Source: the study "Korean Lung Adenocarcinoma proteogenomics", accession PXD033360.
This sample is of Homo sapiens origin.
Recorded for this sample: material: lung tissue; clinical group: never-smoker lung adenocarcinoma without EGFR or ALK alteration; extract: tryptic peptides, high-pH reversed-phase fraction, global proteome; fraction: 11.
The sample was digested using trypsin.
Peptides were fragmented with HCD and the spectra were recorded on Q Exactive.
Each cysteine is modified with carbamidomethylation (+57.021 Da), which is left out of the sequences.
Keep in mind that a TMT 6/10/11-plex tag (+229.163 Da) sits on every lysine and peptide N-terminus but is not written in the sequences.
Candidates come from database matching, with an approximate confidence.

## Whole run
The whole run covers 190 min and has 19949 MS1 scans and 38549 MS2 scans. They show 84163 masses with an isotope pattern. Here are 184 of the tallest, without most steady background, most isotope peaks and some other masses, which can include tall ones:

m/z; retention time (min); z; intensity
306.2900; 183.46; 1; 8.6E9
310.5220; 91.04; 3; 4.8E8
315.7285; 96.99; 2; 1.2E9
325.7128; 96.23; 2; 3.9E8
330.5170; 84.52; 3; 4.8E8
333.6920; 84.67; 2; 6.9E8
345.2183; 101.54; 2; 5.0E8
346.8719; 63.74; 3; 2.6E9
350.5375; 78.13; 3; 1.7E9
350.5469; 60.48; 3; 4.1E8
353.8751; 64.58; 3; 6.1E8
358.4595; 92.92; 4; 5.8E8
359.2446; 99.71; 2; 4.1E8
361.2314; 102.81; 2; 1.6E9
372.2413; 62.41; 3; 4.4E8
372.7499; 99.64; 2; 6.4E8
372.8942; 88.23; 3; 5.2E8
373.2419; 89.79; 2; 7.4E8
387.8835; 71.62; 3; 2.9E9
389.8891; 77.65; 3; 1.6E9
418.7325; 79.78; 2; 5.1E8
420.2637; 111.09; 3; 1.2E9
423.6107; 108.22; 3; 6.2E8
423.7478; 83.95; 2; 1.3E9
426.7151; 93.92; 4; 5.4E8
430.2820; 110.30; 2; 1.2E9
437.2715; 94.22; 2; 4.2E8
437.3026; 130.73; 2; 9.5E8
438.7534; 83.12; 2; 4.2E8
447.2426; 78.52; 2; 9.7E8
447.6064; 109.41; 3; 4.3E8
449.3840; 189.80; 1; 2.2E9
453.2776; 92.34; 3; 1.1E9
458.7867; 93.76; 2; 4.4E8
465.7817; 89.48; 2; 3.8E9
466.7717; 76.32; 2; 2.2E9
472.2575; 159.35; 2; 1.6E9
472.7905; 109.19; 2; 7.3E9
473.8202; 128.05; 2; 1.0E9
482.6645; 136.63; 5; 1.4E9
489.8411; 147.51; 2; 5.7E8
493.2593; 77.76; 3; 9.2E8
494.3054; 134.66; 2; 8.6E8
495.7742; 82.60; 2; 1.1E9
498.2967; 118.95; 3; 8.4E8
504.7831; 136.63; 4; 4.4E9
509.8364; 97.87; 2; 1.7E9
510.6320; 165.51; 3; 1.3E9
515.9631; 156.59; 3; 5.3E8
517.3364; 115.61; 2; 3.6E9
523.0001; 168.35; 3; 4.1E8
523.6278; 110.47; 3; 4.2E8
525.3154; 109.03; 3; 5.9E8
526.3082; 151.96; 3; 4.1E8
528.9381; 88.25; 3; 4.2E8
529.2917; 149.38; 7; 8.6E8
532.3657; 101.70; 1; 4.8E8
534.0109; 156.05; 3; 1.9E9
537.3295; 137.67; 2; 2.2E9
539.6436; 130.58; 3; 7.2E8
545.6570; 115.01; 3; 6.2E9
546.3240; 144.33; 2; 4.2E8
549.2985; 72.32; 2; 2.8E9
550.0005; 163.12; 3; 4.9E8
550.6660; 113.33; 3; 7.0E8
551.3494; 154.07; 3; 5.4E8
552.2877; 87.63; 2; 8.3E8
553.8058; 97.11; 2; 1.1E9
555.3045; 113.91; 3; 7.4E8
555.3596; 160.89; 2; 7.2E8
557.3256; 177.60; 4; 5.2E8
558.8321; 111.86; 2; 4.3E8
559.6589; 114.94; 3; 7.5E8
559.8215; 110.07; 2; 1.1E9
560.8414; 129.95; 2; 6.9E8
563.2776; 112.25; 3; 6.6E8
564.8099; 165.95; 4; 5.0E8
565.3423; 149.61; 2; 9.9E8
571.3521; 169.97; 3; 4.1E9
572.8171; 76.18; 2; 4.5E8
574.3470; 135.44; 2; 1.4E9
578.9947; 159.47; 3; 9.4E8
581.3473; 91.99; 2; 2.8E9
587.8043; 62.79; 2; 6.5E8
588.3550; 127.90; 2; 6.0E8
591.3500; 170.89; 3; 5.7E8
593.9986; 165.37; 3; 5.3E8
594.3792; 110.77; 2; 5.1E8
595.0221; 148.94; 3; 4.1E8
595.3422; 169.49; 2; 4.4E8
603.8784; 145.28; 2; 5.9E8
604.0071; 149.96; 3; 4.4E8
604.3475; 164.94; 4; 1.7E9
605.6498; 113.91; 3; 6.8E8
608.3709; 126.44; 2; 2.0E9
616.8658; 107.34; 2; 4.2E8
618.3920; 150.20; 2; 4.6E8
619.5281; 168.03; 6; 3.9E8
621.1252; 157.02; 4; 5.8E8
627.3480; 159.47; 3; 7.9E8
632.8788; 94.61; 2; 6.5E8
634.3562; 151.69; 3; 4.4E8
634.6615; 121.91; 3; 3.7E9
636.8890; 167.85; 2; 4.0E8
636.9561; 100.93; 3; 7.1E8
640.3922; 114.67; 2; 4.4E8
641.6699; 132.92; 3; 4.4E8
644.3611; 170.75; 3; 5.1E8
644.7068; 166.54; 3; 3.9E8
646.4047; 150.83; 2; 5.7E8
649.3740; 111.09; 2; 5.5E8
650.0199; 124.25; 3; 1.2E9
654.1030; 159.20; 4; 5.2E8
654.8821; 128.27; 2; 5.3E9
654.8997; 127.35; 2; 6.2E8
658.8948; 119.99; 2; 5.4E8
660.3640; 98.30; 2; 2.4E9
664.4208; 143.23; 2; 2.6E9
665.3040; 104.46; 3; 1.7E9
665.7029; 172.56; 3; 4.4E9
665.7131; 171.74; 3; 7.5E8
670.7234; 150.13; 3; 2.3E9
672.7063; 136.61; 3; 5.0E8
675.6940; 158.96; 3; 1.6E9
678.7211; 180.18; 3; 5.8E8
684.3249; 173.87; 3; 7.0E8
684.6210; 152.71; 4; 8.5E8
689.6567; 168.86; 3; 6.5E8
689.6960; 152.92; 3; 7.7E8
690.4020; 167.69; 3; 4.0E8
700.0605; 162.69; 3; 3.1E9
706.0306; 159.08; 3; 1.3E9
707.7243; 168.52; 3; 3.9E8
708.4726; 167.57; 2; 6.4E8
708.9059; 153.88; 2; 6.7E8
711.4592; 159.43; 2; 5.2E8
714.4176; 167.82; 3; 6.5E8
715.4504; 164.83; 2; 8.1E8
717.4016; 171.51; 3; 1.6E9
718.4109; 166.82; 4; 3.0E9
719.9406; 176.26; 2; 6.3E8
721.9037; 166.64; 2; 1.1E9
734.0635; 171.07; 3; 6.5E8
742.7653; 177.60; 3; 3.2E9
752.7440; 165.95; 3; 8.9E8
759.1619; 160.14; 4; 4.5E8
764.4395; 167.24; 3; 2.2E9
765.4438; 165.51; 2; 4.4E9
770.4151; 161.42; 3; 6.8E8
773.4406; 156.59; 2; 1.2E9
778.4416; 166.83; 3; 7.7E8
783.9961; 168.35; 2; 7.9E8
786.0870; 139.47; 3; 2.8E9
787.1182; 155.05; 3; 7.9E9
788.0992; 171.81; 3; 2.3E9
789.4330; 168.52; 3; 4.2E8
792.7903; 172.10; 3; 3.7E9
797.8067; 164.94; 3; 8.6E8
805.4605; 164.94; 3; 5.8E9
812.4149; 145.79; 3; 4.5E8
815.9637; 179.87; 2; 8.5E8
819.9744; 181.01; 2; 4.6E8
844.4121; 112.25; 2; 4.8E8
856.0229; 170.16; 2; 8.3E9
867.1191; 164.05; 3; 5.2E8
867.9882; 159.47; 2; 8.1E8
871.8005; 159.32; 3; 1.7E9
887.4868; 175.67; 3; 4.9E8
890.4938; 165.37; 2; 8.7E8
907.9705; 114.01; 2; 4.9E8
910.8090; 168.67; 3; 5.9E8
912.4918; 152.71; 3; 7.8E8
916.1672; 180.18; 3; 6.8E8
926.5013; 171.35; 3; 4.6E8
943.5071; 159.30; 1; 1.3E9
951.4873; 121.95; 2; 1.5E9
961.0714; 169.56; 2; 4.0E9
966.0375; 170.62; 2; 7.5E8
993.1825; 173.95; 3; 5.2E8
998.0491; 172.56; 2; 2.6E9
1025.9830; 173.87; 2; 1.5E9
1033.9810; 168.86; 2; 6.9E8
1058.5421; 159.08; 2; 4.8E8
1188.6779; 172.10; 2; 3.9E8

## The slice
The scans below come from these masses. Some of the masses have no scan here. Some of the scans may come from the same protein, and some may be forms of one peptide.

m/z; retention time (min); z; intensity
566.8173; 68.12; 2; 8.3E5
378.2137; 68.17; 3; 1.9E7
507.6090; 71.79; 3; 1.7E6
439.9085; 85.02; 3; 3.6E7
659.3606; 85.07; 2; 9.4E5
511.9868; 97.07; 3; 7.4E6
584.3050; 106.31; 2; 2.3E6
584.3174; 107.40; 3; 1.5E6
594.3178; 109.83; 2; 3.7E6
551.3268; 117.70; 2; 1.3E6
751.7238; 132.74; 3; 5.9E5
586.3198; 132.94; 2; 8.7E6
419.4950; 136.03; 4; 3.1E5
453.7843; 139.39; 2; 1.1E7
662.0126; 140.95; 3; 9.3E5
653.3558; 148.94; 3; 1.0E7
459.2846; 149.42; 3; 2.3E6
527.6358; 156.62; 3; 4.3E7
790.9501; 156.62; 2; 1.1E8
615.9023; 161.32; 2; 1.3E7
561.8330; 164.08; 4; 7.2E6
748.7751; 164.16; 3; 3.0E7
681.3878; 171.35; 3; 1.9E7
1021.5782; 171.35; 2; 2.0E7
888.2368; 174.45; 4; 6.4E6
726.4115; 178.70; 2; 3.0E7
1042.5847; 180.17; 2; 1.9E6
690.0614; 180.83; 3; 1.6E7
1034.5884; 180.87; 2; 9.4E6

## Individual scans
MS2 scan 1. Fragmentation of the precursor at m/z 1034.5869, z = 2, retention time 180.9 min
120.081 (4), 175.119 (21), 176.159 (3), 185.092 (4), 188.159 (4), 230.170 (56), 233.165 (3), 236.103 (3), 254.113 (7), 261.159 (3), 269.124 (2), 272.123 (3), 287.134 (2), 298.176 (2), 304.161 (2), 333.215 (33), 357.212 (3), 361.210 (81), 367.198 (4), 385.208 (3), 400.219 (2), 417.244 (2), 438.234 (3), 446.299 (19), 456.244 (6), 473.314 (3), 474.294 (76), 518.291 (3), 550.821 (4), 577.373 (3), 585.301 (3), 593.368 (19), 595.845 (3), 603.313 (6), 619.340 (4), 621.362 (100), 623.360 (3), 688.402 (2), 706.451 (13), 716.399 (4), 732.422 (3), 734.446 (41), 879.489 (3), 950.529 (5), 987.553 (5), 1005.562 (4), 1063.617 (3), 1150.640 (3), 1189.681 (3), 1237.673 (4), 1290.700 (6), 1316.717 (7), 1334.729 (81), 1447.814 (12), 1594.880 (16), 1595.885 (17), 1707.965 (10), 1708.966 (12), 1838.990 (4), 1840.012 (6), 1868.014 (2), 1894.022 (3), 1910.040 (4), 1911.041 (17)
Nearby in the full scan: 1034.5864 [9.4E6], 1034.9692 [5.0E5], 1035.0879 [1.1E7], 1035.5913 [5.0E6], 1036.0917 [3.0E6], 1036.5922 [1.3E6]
Fragment ions:
621.36: b3
361.21: b1
1334.73: y12
474.29: b2
230.17: tag ion
734.45: b4
333.22: a1
175.12: y1
593.37: a3
446.30: a2
1595.89: y14 iso1
1594.88: y14
706.45: a4
1447.81: y13
1708.97: y15 iso1
1707.97: y15
1316.72: y12-18
254.11: int PSS-18
456.24: int PSSIA
603.31: int PSSIAF
950.53: y8
987.55: b7-18
1237.67: y11
1005.56: b7
619.34: y5
120.08: imm. F
185.09: int PS
732.42: y6
272.12: int PSS
1189.68: b9
261.16: int IF
1150.64: y10
879.49: y7
385.21: int IPSS
233.17: int IF-28
1063.62: y9
518.29: y4
417.24: y3
298.18: int IPS
287.13: y2-17
304.16: y2
400.22: y3-17
Leading candidate: MIFIPSSIAFLTTLER (0.99)
Protein: Estradiol 17-beta-dehydrogenase 11 (HSD17B11, Q8NBQ5)

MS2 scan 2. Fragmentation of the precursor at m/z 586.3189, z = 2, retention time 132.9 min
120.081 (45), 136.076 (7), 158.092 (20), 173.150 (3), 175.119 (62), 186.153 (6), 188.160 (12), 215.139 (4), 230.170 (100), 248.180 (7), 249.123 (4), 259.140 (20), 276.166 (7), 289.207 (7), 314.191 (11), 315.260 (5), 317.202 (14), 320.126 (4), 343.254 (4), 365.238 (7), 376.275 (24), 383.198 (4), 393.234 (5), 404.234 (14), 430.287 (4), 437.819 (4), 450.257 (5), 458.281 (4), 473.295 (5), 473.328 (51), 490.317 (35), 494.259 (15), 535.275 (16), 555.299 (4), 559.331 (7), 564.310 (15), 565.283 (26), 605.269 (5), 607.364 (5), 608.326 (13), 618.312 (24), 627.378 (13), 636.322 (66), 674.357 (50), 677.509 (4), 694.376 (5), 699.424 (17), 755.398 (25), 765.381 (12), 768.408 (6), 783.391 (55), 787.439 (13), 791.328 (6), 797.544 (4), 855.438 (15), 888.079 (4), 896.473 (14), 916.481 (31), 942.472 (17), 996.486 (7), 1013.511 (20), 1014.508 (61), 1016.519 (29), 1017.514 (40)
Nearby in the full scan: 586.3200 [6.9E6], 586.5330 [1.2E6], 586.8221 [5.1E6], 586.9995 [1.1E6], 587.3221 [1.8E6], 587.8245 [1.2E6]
Fragment ions:
230.17: tag ion
636.32: b4
175.12: y1
783.39: b5
120.08: imm. F
755.40: a5
618.31: b4-18
259.14: y2-17
158.09: y1-17
535.28: b3
855.44: y7
896.47: b6
317.20: b1
404.23: b2
608.33: a4
765.38: b5-18
276.17: y2
289.21: a1
768.41: y6
320.13: int SMT
Leading candidate: SSMTFLTR (0.99)
Protein: RNA-splicing ligase RtcB homolog (RTCB, Q9Y3I0)

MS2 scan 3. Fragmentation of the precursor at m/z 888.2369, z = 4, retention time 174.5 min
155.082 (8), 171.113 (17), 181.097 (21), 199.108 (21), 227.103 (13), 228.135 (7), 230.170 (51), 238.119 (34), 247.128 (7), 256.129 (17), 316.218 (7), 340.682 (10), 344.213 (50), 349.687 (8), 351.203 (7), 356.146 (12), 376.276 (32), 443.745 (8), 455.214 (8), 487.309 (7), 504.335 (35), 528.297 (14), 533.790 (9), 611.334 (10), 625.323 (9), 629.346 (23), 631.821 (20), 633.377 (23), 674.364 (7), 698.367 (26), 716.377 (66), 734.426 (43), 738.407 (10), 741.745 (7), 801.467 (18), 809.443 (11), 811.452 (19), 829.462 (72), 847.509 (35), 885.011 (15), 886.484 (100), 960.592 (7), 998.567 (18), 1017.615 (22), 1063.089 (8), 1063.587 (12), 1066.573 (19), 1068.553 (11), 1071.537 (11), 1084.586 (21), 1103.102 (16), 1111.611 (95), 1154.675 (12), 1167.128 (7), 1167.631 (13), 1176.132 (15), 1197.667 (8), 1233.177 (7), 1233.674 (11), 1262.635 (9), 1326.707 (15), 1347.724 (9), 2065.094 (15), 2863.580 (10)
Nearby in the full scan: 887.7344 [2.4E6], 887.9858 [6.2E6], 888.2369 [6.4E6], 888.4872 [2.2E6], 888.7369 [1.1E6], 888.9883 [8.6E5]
Fragment ions:
886.48: b7
1111.61: y17^2
829.46: b6
716.38: b5
230.17: tag ion
344.21: b1
734.43: y4
504.34: y2
847.51: y5
238.12: int GPT-18
376.28: y1
698.37: b5-18
629.35: b4
633.38: y3
1017.62: y7
1084.59: b9
181.10: int PT-18
199.11: int PT
811.45: b6-18
1066.57: b9-18
998.57: y15^2
801.47: a6
256.13: int GPT
171.11: int LG
1103.10: y17-17^2
1176.13: y18^2
1326.71: b11
528.30: b3
227.10: int EP
1167.63: y18-17^2
1063.59: y16^2 iso1
356.15: int EPE
1154.68: y8
611.33: b4-18
1063.09: y16^2
155.08: int GP
1197.67: b10
455.21: int PEEV
487.31: y2-17
1167.13: y18-18^2
316.22: a1
960.59: y6
Leading candidate: NPSTSLGPTLEPEEVVNRLMHGILTEQK as its M+2 isotope (0.99)
Protein: Estradiol 17-beta-dehydrogenase 11 (HSD17B11, Q8NBQ5)

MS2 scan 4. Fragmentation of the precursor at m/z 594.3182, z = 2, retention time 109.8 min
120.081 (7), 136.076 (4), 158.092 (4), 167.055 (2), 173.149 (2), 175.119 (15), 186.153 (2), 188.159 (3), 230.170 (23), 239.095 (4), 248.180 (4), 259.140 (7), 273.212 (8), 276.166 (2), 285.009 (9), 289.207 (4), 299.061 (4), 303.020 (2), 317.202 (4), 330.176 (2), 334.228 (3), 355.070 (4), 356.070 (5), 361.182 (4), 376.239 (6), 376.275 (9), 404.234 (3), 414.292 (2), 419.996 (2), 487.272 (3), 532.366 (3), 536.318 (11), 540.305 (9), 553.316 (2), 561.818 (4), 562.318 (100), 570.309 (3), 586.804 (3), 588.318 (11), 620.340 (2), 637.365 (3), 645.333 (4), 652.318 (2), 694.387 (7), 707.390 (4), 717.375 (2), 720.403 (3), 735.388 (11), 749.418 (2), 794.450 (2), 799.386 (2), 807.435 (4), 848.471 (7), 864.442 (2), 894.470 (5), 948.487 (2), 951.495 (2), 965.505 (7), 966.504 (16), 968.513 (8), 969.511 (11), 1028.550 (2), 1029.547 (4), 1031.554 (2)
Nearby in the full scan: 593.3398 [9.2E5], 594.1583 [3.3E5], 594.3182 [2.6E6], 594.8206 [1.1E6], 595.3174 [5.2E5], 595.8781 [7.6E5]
Compared with scan 2, the neutral mass is about 16.00 Da heavier. Shared peaks include that scan's b1, b2, y1 and y2. Shifted by that mass: scan 2's b4 to 652.32, b5 to 799.39.
Fragment ions:
562.32: parent-64^2
230.17: tag ion
175.12: y1
588.32: b4-64
735.39: b5-64
536.32: y4
848.47: b6-64
259.14: y2-17
120.08: imm. F
376.24: a2
158.09: y1-17
317.20: b1
289.21: a1
807.44: y7-64
487.27: b3-64
637.37: y5
404.23: b2
720.40: y6-64
652.32: b4
799.39: b5
620.34: y5-17
276.17: y2
Leading candidate: SSM[Oxidation]TFLTR (0.99)
Protein: RNA-splicing ligase RtcB homolog (RTCB, Q9Y3I0)

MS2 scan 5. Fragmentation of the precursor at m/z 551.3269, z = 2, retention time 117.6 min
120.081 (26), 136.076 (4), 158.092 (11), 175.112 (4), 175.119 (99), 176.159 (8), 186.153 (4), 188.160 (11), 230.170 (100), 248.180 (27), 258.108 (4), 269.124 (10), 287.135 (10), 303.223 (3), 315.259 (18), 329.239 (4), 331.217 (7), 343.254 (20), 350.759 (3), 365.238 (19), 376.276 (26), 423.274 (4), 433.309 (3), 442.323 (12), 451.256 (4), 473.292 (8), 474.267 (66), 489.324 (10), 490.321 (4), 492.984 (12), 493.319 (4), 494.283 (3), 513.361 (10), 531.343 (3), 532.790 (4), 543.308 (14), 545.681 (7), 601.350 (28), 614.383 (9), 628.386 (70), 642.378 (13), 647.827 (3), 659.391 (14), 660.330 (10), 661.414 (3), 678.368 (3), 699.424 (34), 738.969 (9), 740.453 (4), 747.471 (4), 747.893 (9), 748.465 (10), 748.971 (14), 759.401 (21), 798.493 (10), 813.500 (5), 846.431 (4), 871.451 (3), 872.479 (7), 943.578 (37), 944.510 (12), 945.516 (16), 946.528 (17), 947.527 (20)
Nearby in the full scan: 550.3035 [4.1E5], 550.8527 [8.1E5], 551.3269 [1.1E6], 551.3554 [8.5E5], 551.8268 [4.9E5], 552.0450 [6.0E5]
Fragment ions:
230.17: tag ion
175.12: y1
628.39: b4
474.27: y4
699.42: b5
759.40: y7
343.25: b1
315.26: a1
442.32: b2
158.09: y1-17
798.49: b6
660.33: y6
287.14: y2-17
513.36: b3
258.11: int ADA
Leading candidate: LVADAVER (0.99)
Protein: Kelch-like protein 11 (KLHL11, Q9NVR0)

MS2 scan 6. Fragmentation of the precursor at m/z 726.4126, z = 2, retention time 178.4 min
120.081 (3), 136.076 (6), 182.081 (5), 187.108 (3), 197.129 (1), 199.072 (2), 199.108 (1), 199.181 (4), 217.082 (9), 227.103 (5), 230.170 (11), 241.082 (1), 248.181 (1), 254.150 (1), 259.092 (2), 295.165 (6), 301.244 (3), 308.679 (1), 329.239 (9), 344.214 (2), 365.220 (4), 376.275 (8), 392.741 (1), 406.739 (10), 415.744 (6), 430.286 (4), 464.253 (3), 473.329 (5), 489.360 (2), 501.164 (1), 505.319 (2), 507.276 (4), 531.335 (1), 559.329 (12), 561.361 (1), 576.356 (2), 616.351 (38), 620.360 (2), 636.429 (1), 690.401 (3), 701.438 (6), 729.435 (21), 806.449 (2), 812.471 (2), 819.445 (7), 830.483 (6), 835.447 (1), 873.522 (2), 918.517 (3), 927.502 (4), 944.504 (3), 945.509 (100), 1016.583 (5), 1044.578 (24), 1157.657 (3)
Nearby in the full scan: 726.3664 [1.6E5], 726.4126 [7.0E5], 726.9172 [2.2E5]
Fragment ions:
945.51: b7
616.35: b4
1044.58: b8
729.44: b5
559.33: b3
230.17: tag ion
329.24: b1
217.08: int TD
830.48: b6
295.17: y2
136.08: imm. Y
701.44: a5
1016.58: a8
182.08: y1
927.50: b7-18
430.29: b2
1157.66: b9
301.24: a1
812.47: b6-18
199.07: int TD-18
531.34: a3
Leading candidate: VTEGLTDVILY (0.99)
Protein: Heterogeneous nuclear ribonucleoprotein Q (SYNCRIP, O60506)

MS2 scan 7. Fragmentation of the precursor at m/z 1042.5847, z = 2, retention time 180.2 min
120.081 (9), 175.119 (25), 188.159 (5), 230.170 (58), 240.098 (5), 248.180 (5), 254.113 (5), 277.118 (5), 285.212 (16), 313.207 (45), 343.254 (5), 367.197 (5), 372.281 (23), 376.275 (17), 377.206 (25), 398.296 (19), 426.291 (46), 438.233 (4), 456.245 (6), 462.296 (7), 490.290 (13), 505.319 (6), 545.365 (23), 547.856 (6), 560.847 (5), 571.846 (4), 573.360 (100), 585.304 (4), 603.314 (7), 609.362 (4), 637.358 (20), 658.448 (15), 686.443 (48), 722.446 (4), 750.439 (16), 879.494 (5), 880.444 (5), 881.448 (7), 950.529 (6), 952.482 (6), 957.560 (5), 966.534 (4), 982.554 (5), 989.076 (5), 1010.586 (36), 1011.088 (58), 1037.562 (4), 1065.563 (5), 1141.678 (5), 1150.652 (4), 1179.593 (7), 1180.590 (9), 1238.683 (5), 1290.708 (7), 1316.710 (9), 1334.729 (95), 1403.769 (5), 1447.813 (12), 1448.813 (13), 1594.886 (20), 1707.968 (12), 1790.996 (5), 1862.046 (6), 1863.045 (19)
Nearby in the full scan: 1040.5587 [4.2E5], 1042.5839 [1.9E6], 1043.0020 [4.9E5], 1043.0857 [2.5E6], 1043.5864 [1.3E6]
Relative to scan 1, the neutral mass is about 16.00 Da heavier. The peaks in common include that scan's y1, y7, y8, y10, y12, y13, y14 and y15. Moved by the same mass: scan 1's b1 to 377.21, b2 to 490.29, b3 to 637.36, b4 to 750.44.
Fragment ions:
573.36: b3-64
1334.73: y12
230.17: tag ion
1011.09: parent-64^2 iso1
686.44: b4-64
426.29: b2-64
1010.59: parent-64^2
175.12: y1
377.21: b1
637.36: b3
1594.89: y14
750.44: b4
490.29: b2
1448.81: y13 iso1
1707.97: y15
1447.81: y13
1316.71: y12-18
120.08: imm. F
462.30: a2
603.31: int PSSIAF
456.25: int PSSIA
950.53: y8
957.56: b7-64
1141.68: b9-64
879.49: y7
609.36: a3
722.45: a4
1150.65: y10
Leading candidate: M[Oxidation]IFIPSSIAFLTTLER (0.99)
Protein: Estradiol 17-beta-dehydrogenase 11 (HSD17B11, Q8NBQ5)

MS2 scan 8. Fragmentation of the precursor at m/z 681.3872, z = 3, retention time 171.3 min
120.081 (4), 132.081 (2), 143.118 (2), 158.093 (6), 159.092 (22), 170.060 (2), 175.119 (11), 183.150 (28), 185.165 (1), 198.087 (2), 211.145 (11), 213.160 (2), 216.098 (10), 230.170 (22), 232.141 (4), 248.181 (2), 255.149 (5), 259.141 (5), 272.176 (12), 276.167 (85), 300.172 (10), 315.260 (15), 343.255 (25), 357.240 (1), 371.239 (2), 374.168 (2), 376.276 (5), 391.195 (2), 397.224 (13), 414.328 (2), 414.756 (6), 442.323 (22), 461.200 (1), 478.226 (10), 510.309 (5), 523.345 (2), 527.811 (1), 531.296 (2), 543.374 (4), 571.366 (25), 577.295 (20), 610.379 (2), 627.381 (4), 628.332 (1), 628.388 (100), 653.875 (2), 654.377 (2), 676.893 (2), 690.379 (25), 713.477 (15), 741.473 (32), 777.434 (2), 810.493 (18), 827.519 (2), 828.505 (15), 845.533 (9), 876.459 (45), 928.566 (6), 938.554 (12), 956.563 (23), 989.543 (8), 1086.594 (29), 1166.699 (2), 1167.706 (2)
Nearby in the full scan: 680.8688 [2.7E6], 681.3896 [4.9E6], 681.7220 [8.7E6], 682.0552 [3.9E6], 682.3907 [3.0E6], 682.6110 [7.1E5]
Fragment ions:
628.39: b4
276.17: y2
876.46: y7
741.47: b5
1086.59: y9
183.15: int PI-28
343.26: b1
690.38: y6
571.37: b3
956.56: b7
442.32: b2
159.09: imm. W
230.17: tag ion
577.30: y5
810.49: b6-18
713.48: a5
828.51: b6
315.26: a1
397.22: int PIW
938.55: b7-18
272.18: int IW-28
175.12: y1
211.15: int PI
478.23: y4
216.10: int SQ
300.17: int IW
989.54: y8
928.57: a7
158.09: y1-17
510.31: int PIWL
259.14: y2-17
543.37: a3
391.20: y3
414.33: a2
1167.71: b9 iso1
610.38: b4-18
198.09: int SQ-18
1166.70: b9
374.17: y3-17
213.16: int LV
185.17: int LV-28
461.20: y4-17
Leading candidate: IVEGISQPIWLVSDTR (0.99)
Protein: Phosphomevalonate kinase (PMVK, Q15126)

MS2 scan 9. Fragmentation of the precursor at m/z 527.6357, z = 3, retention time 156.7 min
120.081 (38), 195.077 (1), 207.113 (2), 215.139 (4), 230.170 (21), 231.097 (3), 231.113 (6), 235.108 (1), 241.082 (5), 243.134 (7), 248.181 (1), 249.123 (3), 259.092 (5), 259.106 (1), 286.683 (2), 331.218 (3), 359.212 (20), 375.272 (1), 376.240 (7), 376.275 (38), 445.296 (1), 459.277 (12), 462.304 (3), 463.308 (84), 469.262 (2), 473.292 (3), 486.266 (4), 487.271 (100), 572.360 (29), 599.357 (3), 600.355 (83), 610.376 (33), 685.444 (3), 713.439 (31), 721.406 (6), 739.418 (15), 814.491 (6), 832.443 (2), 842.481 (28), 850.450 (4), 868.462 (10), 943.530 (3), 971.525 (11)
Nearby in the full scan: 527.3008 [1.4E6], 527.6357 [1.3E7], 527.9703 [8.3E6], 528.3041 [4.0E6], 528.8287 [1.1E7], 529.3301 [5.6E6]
Fragment ions:
487.27: b2
463.31: y2
600.36: b3
120.08: imm. F
376.28: y1
610.38: y3
713.44: b4
572.36: a3
842.48: b5
230.17: tag ion
359.21: b1
739.42: y4
459.28: a2
971.53: b6
868.46: y5
243.13: int LE
721.41: y4-18
814.49: a5
241.08: int EE-18
259.09: int EE
850.45: y5-18
215.14: int LE-28
331.22: a1
685.44: a4
943.53: a6
231.10: int EE-28
207.11: int FS-28
469.26: b2-18
445.30: y2-18
235.11: int FS
Leading candidate: EQILEEFSK (0.99)
Protein: Heterogeneous nuclear ribonucleoprotein Q (SYNCRIP, O60506)

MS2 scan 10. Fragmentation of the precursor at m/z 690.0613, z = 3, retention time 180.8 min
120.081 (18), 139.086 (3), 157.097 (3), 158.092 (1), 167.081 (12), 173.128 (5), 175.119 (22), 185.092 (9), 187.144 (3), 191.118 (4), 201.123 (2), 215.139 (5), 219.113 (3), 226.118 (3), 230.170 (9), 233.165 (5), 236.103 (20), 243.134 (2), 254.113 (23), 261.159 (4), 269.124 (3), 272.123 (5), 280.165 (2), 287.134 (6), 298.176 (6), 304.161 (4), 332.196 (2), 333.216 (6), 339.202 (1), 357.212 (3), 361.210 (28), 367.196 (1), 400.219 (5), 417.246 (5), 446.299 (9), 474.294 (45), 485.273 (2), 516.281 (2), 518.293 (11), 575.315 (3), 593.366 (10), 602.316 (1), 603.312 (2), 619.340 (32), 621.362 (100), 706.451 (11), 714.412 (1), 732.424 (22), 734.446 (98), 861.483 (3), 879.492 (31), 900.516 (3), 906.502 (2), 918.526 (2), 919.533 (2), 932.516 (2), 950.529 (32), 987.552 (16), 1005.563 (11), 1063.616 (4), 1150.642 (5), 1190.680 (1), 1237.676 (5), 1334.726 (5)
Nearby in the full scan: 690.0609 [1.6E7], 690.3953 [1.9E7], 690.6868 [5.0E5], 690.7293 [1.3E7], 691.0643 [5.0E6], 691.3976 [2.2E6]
Same neutral mass as scan 1, at another charge and at about the same time. The peaks in common include that scan's y5, y6, y7, y8, y9, y10, y11 and y12.
Fragment ions:
621.36: b3
734.45: b4
474.29: b2
619.34: y5
950.53: y8
879.49: y7
361.21: b1
254.11: int PSS-18
732.42: y6
175.12: y1
120.08: imm. F
987.55: b7-18
167.08: int PS-18
706.45: a4
518.29: y4
1005.56: b7
593.37: a3
446.30: a2
185.09: int PS
230.17: tag ion
333.22: a1
287.13: y2-17
298.18: int IPS
272.12: int PSS
1150.64: y10
233.17: int IF-28
1334.73: y12
215.14: int LT
1237.68: y11
173.13: int SI-28
400.22: y3-17
417.25: y3
191.12: int AF-28
1063.62: y9
261.16: int IF
304.16: y2
900.52: b6-18
157.10: int PS-28
219.11: int AF
187.14: int LT-28
861.48: y7-18
201.12: int SI
919.53: b6 iso1
918.53: b6
280.17: int IPS-18
243.13: int LE
932.52: y8-18
603.31: int PSSIAF
332.20: int IAF
158.09: y1-17
714.41: y6-18
602.32: y5-17
Leading candidate: MIFIPSSIAFLTTLER (0.99)
Protein: Estradiol 17-beta-dehydrogenase 11 (HSD17B11, Q8NBQ5)

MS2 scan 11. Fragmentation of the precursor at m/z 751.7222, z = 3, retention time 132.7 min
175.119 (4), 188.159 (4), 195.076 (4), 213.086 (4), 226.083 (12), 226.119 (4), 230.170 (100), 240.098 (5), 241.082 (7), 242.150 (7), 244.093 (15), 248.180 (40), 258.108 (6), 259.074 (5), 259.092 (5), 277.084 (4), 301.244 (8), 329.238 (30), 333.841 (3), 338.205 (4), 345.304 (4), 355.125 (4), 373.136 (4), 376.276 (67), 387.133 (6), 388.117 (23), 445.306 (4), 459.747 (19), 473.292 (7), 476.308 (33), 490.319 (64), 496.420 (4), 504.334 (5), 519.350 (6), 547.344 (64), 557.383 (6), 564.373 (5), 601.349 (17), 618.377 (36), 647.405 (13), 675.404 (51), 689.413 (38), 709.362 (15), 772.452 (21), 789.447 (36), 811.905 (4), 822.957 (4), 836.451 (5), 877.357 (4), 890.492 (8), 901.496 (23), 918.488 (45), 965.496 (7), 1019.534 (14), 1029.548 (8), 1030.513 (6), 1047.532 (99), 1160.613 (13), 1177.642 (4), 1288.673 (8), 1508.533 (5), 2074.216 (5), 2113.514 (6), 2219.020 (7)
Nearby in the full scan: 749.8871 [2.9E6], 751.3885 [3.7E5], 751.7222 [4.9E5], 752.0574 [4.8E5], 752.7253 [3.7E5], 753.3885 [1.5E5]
Fragment ions:
230.17: tag ion
1047.53: b7
376.28: y1
547.34: b3
490.32: y2
675.40: b4
918.49: b6
689.41: y4
789.45: b5
618.38: y3
476.31: b2
329.24: b1
901.50: y6-64
772.45: y5-64
601.35: y3-17
244.09: int NE
1019.53: a7
1160.61: b8
647.41: a4
226.08: int NE-18
1288.67: b9
301.24: a1
890.49: a6
1029.55: y7-64
965.50: y6
241.08: int EE-18
242.15: int IQ
473.29: y2-17
1030.51: b7-17
258.11: int QE
519.35: a3
836.45: y5
240.10: int QE-18
259.09: int EE
259.07: int EM[Oxidation]-18
373.14: int NEE
355.13: int NEE-18
277.08: int EM[Oxidation]
Leading candidate: VFAQNEEIQEM[Oxidation]AQNK (0.99)
Protein: Anterior gradient protein 3 (AGR3, Q8TD06)

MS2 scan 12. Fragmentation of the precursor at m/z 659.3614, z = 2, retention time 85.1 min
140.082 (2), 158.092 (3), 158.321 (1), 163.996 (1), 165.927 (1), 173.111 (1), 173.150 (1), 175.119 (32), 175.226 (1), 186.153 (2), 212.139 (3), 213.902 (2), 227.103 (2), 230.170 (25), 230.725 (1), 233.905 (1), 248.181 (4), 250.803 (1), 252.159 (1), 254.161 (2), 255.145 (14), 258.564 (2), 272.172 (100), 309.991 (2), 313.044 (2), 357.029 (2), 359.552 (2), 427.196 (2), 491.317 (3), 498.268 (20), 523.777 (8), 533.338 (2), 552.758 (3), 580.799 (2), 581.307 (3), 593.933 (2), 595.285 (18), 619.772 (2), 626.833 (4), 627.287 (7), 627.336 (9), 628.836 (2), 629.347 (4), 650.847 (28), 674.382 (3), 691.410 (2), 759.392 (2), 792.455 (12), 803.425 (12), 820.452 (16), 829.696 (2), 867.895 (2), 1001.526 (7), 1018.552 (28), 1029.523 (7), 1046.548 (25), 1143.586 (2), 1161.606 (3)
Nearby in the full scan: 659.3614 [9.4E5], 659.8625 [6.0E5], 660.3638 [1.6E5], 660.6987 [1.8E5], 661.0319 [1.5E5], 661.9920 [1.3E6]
Fragment ions:
272.17: y2
175.12: y1
650.85: parent-17^2
1018.55: a7
230.17: tag ion
1046.55: b7
498.27: y4
820.45: b5
255.15: y2-17
803.43: b5-17
792.46: a5
523.78: b7^2
1029.52: b7-17
158.09: y1-17
674.38: b4-17
533.34: b2
691.41: b4
254.16: y2-18
227.10: int EP
Leading candidate: FRGTEPEPR (0.95)
Protein: 3-mercaptopyruvate sulfurtransferase (MPST, P25325)

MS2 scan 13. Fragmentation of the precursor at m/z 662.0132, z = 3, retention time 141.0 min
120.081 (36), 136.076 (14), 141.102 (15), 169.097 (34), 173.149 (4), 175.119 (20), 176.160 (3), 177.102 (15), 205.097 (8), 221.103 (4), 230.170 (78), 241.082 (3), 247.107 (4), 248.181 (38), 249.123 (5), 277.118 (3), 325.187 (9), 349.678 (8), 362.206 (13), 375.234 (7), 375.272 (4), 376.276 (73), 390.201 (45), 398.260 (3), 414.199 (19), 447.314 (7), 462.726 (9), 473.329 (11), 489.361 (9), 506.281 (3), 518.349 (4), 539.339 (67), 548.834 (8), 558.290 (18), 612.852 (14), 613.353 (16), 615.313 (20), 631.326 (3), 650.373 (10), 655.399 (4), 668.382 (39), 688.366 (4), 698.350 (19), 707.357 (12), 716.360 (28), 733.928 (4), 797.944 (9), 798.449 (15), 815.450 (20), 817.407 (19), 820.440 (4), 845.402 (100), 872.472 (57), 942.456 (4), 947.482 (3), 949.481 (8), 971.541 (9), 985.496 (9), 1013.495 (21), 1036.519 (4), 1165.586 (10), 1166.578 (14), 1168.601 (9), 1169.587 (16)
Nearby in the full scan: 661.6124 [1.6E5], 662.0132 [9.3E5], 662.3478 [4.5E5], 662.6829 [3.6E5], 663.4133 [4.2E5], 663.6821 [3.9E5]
Fragment ions:
845.40: b6
230.17: tag ion
376.28: y1
539.34: y2
872.47: y5
390.20: b1
668.38: y3
120.08: imm. F
169.10: int PA
716.36: b5
1013.50: b8
615.31: b4
815.45: y4
698.35: b5-18
817.41: a6
558.29: b3
1169.59: b10
177.10: int GF-28
141.10: int PA-28
136.08: imm. Y
362.21: a1
650.37: y3-18
985.50: a8
971.54: y6
325.19: int PAVG
205.10: int GF
249.12: int FE-28
942.46: b7
688.37: a5
277.12: int FE
Leading candidate: CPAGTEPAVGFEYK (0.99)
Protein: Endosome/lysosome-associated apoptosis and autophagy regulator 1 (ELAPOR1, Q6UXG2)

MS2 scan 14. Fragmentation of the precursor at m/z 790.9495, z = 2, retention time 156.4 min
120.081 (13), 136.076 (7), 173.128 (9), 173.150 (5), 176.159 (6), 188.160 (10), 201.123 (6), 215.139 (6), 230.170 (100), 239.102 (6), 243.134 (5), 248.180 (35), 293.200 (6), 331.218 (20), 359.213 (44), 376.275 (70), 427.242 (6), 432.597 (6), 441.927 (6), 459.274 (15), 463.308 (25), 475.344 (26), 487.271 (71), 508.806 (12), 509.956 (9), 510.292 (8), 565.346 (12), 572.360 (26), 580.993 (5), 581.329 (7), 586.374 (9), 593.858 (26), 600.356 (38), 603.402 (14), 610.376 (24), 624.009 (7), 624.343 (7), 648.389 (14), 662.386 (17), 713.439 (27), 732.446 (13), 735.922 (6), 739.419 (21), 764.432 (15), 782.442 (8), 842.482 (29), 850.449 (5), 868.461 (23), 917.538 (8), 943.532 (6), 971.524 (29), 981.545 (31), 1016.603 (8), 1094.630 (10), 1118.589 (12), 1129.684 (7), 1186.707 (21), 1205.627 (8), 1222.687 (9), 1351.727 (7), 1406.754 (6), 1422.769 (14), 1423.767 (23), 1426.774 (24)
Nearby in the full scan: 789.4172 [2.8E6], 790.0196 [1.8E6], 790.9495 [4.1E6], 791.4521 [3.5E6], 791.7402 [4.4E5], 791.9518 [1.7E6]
Same neutral mass as scan 9, at another charge and at about the same time. The peaks in common include scan 9's b4, b5, b6, y1, y2, y3, y4 and y5.
Fragment ions:
230.17: tag ion
487.27: b2
376.28: y1
359.21: b1
600.36: b3
981.55: y6
971.52: b6
842.48: b5
713.44: b4
572.36: a3
463.31: y2
610.38: y3
868.46: y5
739.42: y4
331.22: a1
459.27: a2
120.08: imm. F
1118.59: b7
1094.63: y7
1222.69: y8
782.44: parent-17^2
1205.63: b8
215.14: int LE-28
943.53: a6
850.45: y5-18
243.13: int LE
Leading candidate: EQILEEFSK (0.99)
Protein: Heterogeneous nuclear ribonucleoprotein Q (SYNCRIP, O60506)

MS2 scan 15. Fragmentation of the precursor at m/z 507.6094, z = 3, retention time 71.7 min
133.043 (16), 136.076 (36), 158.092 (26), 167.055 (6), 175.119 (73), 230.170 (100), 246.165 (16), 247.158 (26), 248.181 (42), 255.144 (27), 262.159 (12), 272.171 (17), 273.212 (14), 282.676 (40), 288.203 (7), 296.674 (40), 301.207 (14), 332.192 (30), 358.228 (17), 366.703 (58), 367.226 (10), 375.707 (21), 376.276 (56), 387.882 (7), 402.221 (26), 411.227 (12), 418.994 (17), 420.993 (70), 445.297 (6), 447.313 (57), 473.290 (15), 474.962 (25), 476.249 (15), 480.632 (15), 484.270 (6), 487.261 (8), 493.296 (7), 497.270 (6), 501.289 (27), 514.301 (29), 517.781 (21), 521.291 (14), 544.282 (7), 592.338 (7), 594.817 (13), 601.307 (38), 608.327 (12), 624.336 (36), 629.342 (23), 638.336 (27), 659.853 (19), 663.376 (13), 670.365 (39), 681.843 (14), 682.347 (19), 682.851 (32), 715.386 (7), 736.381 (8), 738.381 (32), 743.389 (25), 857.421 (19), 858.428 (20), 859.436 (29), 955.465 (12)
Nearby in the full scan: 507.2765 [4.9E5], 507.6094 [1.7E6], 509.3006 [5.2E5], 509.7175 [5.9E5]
Fragment ions:
230.17: tag ion
175.12: y1
601.31: y7
136.08: imm. Y
638.34: b11^2
158.09: y1-17
517.78: b8^2
358.23: b2
301.21: b1
273.21: a1
521.29: b3
594.82: b10^2
608.33: b4
487.26: y5
736.38: b5
493.30: a3
544.28: y6
Leading candidate: AGYSQR[Dimethyl]GGPGSAR (0.90)
Protein: Heterogeneous nuclear ribonucleoprotein Q (SYNCRIP, O60506)

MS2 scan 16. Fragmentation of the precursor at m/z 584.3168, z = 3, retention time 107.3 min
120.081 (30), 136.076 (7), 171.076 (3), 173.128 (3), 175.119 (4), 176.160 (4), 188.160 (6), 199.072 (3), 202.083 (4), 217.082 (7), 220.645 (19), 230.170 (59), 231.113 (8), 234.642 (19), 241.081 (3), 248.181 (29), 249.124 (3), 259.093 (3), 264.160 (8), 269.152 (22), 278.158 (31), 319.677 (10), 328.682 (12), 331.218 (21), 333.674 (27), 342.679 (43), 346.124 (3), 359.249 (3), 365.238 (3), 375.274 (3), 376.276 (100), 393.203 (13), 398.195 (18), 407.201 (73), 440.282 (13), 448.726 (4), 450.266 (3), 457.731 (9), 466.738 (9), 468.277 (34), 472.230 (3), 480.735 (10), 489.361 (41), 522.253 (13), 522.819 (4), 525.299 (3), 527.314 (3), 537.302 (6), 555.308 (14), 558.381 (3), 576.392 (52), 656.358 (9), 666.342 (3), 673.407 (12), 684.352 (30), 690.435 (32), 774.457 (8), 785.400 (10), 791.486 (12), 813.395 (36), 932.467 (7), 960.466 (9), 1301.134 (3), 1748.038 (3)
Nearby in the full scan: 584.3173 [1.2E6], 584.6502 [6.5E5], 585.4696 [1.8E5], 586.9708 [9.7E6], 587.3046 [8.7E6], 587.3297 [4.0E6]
Fragment ions:
376.28: y1
407.20: b5^2
230.17: tag ion
576.39: y3
342.68: b4^2
489.36: y2
813.40: b5
468.28: b2
690.44: y4
278.16: b3^2
684.35: b4
120.08: imm. F
333.67: b4-18^2
269.15: b3-18^2
331.22: b1
234.64: b2^2
398.20: b5-18^2
555.31: b3
440.28: a2
522.25: b7-18^2
673.41: y4-17
791.49: y5
480.74: b6^2
785.40: a5
656.36: a4
960.47: b6
774.46: y5-17
231.11: int FT-18
217.08: int SE
932.47: a6
537.30: b3-18
202.08: int NS
359.25: y1-17
259.09: int EE
527.31: a3
346.12: int SEE
558.38: y3-18
666.34: b4-18
249.12: int FT
199.07: int SE-18
525.30: y7-18^2
450.27: b2-18
241.08: int EE-18
Leading candidate: THSEEFTNSLK (0.99)
Protein: SH2 domain-containing protein 4A (SH2D4A, Q9H788)

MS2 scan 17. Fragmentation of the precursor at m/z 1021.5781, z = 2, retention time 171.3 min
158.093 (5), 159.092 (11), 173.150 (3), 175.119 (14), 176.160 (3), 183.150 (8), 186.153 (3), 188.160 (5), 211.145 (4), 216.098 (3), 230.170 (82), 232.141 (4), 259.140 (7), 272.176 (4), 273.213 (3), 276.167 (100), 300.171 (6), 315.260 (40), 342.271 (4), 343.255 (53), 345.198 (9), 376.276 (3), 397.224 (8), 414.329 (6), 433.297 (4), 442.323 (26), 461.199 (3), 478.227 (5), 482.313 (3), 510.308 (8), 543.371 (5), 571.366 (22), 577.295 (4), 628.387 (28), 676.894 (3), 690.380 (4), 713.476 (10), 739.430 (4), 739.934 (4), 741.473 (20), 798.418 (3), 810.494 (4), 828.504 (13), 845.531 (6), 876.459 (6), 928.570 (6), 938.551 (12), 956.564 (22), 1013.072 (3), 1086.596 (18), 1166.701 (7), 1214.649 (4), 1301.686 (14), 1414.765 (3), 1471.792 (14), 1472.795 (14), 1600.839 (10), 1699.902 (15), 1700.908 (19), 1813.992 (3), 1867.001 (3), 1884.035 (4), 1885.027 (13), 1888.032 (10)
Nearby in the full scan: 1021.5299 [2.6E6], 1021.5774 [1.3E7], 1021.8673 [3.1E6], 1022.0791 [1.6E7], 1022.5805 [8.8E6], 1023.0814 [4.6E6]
Same neutral mass as scan 8, in a different charge state and at about the same time. Recurring here: scan 8's b9, y1, y2, y4, y5, y6, y7 and y9.
Fragment ions:
276.17: y2
230.17: tag ion
343.26: b1
315.26: a1
628.39: b4
442.32: b2
956.56: b7
571.37: b3
741.47: b5
1700.91: y15 iso1
1086.60: y9
1699.90: y15
1301.69: y11
1472.80: y13 iso1
1471.79: y13
175.12: y1
828.50: b6
938.55: b7-18
159.09: imm. W
713.48: a5
1600.84: y14
397.22: int PIW
183.15: int PI-28
510.31: int PIWL
1166.70: b9
259.14: y2-17
928.57: a7
876.46: y7
300.17: int IW
414.33: a2
543.37: a3
158.09: y1-17
478.23: y4
810.49: b6-18
211.15: int PI
1214.65: y10
577.30: y5
272.18: int IW-28
690.38: y6
1013.07: parent-17^2
461.20: y4-17
1414.77: y12
216.10: int SQ
Leading candidate: IVEGISQPIWLVSDTR (0.99)
Protein: Phosphomevalonate kinase (PMVK, Q15126)

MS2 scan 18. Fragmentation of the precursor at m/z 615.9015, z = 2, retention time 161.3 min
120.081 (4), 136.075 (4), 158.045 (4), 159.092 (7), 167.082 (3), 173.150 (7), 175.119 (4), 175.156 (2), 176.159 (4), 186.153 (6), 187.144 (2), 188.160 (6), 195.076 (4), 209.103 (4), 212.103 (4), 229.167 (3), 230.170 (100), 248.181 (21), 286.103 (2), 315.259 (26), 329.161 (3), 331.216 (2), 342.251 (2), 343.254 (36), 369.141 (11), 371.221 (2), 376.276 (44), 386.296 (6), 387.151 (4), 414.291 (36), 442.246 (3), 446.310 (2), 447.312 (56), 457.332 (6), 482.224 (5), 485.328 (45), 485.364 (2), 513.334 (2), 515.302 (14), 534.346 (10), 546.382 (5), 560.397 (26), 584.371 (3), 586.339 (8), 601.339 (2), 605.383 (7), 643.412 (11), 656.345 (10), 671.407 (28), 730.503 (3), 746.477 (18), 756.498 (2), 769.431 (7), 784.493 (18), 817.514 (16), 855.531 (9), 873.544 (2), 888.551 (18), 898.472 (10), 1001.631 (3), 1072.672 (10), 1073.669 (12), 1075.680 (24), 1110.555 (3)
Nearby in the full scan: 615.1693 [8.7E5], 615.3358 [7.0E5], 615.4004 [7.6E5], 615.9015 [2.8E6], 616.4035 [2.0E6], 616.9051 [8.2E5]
Fragment ions:
230.17: tag ion
447.31: y2
485.33: b3
376.28: y1
414.29: b2
343.25: b1
671.41: b4
315.26: a1
560.40: y3
746.48: y4
784.49: b5
888.55: y6
817.51: y5
643.41: a4
855.53: b6
159.09: imm. W
457.33: a3
386.30: a2
329.16: int AAW
442.25: int AAWL
756.50: a5
Leading candidate: LAAWLAK (0.99)
Protein: Cathepsin F (CTSF, Q9UBX1)

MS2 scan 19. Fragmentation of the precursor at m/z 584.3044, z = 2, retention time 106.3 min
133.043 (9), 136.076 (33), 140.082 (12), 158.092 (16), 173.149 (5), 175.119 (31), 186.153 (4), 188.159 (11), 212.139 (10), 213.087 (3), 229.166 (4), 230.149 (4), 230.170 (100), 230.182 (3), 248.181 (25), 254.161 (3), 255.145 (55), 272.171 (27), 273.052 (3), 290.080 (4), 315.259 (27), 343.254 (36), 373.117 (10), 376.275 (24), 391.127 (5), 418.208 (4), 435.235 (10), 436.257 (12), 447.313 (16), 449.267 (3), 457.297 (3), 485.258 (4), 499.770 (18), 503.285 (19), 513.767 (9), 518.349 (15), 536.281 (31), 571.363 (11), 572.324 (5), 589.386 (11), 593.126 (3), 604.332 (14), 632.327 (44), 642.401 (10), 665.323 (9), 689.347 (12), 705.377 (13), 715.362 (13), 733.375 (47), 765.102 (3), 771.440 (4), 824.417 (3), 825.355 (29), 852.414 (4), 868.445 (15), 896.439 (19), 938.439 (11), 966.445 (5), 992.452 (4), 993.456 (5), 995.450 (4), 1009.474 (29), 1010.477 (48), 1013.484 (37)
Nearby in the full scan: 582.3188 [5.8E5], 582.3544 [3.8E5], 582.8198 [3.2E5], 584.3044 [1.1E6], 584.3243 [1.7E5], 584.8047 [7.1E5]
Fragment ions:
230.17: tag ion
255.15: y2-17
733.38: b4
632.33: b3
343.25: b1
136.08: imm. Y
536.28: y4
175.12: y1
825.36: y6
272.17: y2
315.26: a1
503.29: b2
896.44: b5
158.09: y1-17
868.45: a5
604.33: a3
705.38: a4
715.36: b4-18
373.12: int CET-18
435.24: y3
133.04: imm. C(cam)
665.32: y5
391.13: int CET
418.21: y3-17
290.08: int CE
254.16: y2-18
Leading candidate: ICETYPR (0.99)
Protein: Phosphatidylinositol-3,5-bisphosphate 3-phosphatase MTMR6 (MTMR6, Q9Y217)

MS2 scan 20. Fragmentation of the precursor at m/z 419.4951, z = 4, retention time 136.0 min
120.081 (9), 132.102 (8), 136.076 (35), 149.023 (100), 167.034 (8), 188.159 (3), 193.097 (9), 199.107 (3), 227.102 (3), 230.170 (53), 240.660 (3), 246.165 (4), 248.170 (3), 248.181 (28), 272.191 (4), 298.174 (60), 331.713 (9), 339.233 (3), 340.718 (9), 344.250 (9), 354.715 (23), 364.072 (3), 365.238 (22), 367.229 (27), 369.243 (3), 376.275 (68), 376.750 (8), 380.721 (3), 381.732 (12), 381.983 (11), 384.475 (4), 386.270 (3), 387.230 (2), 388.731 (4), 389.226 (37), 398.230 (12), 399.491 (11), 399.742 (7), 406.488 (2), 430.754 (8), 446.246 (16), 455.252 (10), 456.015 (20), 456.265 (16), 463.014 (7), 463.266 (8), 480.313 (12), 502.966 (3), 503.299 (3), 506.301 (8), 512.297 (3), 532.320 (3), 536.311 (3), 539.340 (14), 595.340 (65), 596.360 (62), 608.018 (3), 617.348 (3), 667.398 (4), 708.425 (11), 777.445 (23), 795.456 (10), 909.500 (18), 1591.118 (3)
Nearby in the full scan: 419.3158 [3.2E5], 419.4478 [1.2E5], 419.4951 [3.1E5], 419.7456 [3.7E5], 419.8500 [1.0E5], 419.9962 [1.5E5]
Fragment ions:
376.28: y1
595.34: b3
596.36: y3
298.17: b3^2
230.17: tag ion
389.23: b5-18^2
136.08: imm. Y
367.23: b1
354.72: b4^2
777.45: b5-18
909.50: b6
446.25: b6-18^2
539.34: y2
398.23: b5^2
480.31: b2
708.43: b4
795.46: b5
455.25: b6^2
667.40: y4
240.66: b2^2
339.23: a1
Leading candidate: HLDLSNVAGYK (0.99)
Protein: Protein kinase C and casein kinase substrate in neurons protein 2 (PACSIN2, Q9UNF0)

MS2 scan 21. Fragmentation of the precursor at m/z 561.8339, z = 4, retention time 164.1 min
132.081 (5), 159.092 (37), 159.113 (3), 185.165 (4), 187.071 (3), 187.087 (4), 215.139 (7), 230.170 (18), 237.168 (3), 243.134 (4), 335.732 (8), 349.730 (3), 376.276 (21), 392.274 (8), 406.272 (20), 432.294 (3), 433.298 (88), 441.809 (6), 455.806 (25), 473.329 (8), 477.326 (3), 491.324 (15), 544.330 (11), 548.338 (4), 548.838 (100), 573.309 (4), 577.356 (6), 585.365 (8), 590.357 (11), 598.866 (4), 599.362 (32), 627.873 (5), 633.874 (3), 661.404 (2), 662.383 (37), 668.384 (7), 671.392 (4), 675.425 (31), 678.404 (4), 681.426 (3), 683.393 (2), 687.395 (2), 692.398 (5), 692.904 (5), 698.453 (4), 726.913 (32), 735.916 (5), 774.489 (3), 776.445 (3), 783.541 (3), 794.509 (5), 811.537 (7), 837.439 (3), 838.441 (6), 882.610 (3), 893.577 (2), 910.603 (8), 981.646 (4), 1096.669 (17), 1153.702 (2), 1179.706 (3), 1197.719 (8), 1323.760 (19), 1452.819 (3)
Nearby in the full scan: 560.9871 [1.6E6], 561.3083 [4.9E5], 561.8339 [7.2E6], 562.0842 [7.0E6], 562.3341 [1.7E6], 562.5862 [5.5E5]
Fragment ions:
548.84: b8^2
433.30: y2
159.09: imm. W
599.36: b9^2
726.91: b11-18^2
675.43: y4
455.81: b6^2
376.28: y1
406.27: b5^2
230.17: tag ion
1096.67: b8
491.32: b7^2
544.33: y3-18
590.36: b9-18^2
910.60: b6
1197.72: b9
585.37: b3
811.54: b5
215.14: int LE-28
735.92: b11^2
692.90: b10^2 iso1
692.40: b10^2
794.51: b5-17
981.65: b7
243.13: int LE
698.45: b4
1452.82: b11-18
774.49: y5
681.43: b4-17
1179.71: b9-18
783.54: a5
882.61: a6
776.45: b12-18^2
187.07: int AD
349.73: b4^2
683.39: b10-18^2
893.58: b6-17
Leading candidate: RAQILVADTWSVLEGK (0.99)
Protein: Queuosine 5'-phosphate N-glycosylase/hydrolase (QNG1, Q5T6V5)

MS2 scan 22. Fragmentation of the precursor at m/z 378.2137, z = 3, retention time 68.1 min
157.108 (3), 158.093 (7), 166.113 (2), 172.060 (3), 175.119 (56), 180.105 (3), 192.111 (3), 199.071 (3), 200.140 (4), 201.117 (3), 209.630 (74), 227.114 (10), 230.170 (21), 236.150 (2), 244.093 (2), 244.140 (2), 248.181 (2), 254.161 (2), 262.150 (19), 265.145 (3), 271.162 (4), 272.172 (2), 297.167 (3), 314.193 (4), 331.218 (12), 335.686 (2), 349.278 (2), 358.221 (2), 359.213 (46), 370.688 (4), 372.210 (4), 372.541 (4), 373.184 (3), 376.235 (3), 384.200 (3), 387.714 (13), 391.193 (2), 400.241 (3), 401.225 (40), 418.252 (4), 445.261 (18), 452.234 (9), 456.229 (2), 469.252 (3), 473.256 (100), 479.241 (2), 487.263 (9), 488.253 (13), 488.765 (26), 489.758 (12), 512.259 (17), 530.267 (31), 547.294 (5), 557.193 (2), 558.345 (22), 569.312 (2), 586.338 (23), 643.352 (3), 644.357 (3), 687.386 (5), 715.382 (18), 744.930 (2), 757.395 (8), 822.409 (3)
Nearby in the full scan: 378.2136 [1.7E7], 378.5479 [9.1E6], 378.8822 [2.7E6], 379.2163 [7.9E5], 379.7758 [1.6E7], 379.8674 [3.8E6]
Fragment ions:
473.26: b2
209.63: y3^2
175.12: y1
359.21: b1
401.23: y3-17
530.27: y4-17
586.34: b3
558.35: a3
230.17: tag ion
445.26: a2
715.38: b4
387.71: y6^2
331.22: y2
757.40: y6-17
158.09: y1-17
547.29: y4
687.39: a4
418.25: y3
372.54: parent-17^3
314.19: y2-17
372.21: parent-18^3
157.11: y1-18
201.12: y3-17^2
265.15: y4-18^2
643.35: y5-17
373.18: int ESR
400.24: y3-18
166.11: y2^2
456.23: b2-17
569.31: b3-17
244.14: int SR
Leading candidate: ENLESRR (0.99)
Protein: 3-mercaptopyruvate sulfurtransferase (MPST, P25325)

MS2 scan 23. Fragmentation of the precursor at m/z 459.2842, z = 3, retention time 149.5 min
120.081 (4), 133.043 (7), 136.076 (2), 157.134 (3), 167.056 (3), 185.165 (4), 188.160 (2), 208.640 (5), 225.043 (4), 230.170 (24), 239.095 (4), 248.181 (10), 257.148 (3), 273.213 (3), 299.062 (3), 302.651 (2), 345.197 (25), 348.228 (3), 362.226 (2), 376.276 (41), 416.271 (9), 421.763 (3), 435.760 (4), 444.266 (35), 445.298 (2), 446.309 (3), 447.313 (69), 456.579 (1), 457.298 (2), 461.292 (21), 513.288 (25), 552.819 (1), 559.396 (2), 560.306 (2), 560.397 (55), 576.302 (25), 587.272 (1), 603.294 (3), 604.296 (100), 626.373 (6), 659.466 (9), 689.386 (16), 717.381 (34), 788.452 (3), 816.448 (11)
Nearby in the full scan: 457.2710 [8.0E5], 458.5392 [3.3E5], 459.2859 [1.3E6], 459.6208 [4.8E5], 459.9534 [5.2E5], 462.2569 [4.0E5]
Fragment ions:
604.30: b3
447.31: y2
560.40: y3
376.28: y1
444.27: b2
717.38: b4
576.30: a3
345.20: b1
230.17: tag ion
689.39: a4
816.45: b5
659.47: y4
416.27: a2
133.04: imm. C(cam)
788.45: a5
Leading candidate: DVCIVLAK (0.99)
Protein: Charged multivesicular body protein 3 (CHMP3, Q9Y3E7)

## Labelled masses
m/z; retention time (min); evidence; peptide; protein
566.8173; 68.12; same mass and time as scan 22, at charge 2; ENLESRR; MPST
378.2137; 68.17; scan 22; ENLESRR; MPST
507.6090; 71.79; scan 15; AGYSQR[Dimethyl]GGPGSAR; SYNCRIP
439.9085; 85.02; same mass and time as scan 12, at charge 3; FRGTEPEPR; MPST
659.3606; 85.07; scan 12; FRGTEPEPR; MPST
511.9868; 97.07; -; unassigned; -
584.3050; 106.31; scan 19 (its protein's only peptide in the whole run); ICETYPR; MTMR6 (rests on one peptide)
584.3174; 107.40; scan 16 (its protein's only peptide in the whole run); THSEEFTNSLK; SH2D4A (rests on one peptide)
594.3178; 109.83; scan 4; SSM[Oxidation]TFLTR; RTCB
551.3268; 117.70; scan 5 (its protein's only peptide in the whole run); LVADAVER; KLHL11 (rests on one peptide)
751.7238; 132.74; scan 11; VFAQNEEIQEM[Oxidation]AQNK; AGR3
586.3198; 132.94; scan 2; SSMTFLTR; RTCB
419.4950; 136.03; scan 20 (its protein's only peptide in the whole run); HLDLSNVAGYK; PACSIN2 (rests on one peptide)
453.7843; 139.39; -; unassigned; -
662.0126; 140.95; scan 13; CPAGTEPAVGFEYK; ELAPOR1
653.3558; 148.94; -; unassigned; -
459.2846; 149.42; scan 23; DVCIVLAK; CHMP3
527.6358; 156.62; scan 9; EQILEEFSK; SYNCRIP
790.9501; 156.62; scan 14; EQILEEFSK; SYNCRIP
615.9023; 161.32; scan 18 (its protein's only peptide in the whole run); LAAWLAK; CTSF (rests on one peptide)
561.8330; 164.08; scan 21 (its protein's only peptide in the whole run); RAQILVADTWSVLEGK; QNG1 (rests on one peptide)
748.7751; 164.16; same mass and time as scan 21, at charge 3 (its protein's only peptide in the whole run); RAQILVADTWSVLEGK; QNG1 (rests on one peptide)
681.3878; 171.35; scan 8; IVEGISQPIWLVSDTR; PMVK
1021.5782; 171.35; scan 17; IVEGISQPIWLVSDTR; PMVK
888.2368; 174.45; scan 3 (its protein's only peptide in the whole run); NPSTSLGPTLEPEEVVNRLMHGILTEQK as its M+2 isotope; HSD17B11 (rests on one peptide)
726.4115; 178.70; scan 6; VTEGLTDVILY; SYNCRIP
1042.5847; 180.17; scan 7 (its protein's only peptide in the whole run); M[Oxidation]IFIPSSIAFLTTLER; HSD17B11 (rests on one peptide)
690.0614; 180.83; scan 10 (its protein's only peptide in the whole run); MIFIPSSIAFLTTLER; HSD17B11 (rests on one peptide)
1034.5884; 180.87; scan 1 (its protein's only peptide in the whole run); MIFIPSSIAFLTTLER; HSD17B11 (rests on one peptide)

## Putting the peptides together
- Scans 1, 3, 7 and 10: 2 peptides of Estradiol 17-beta-dehydrogenase 11 (HSD17B11, Q8NBQ5). These scans cover residues 228-271 of its 300 residues.
- Scans 6, 9, 14 and 15: 3 peptides of Heterogeneous nuclear ribonucleoprotein Q (SYNCRIP, O60506). These scans cover residues 257-276 and 521-533 of its 623 residues.
- Scans 12 and 22: 2 peptides of 3-mercaptopyruvate sulfurtransferase (MPST, P25325). These scans cover residues 171-177 and 189-197 of its 297 residues.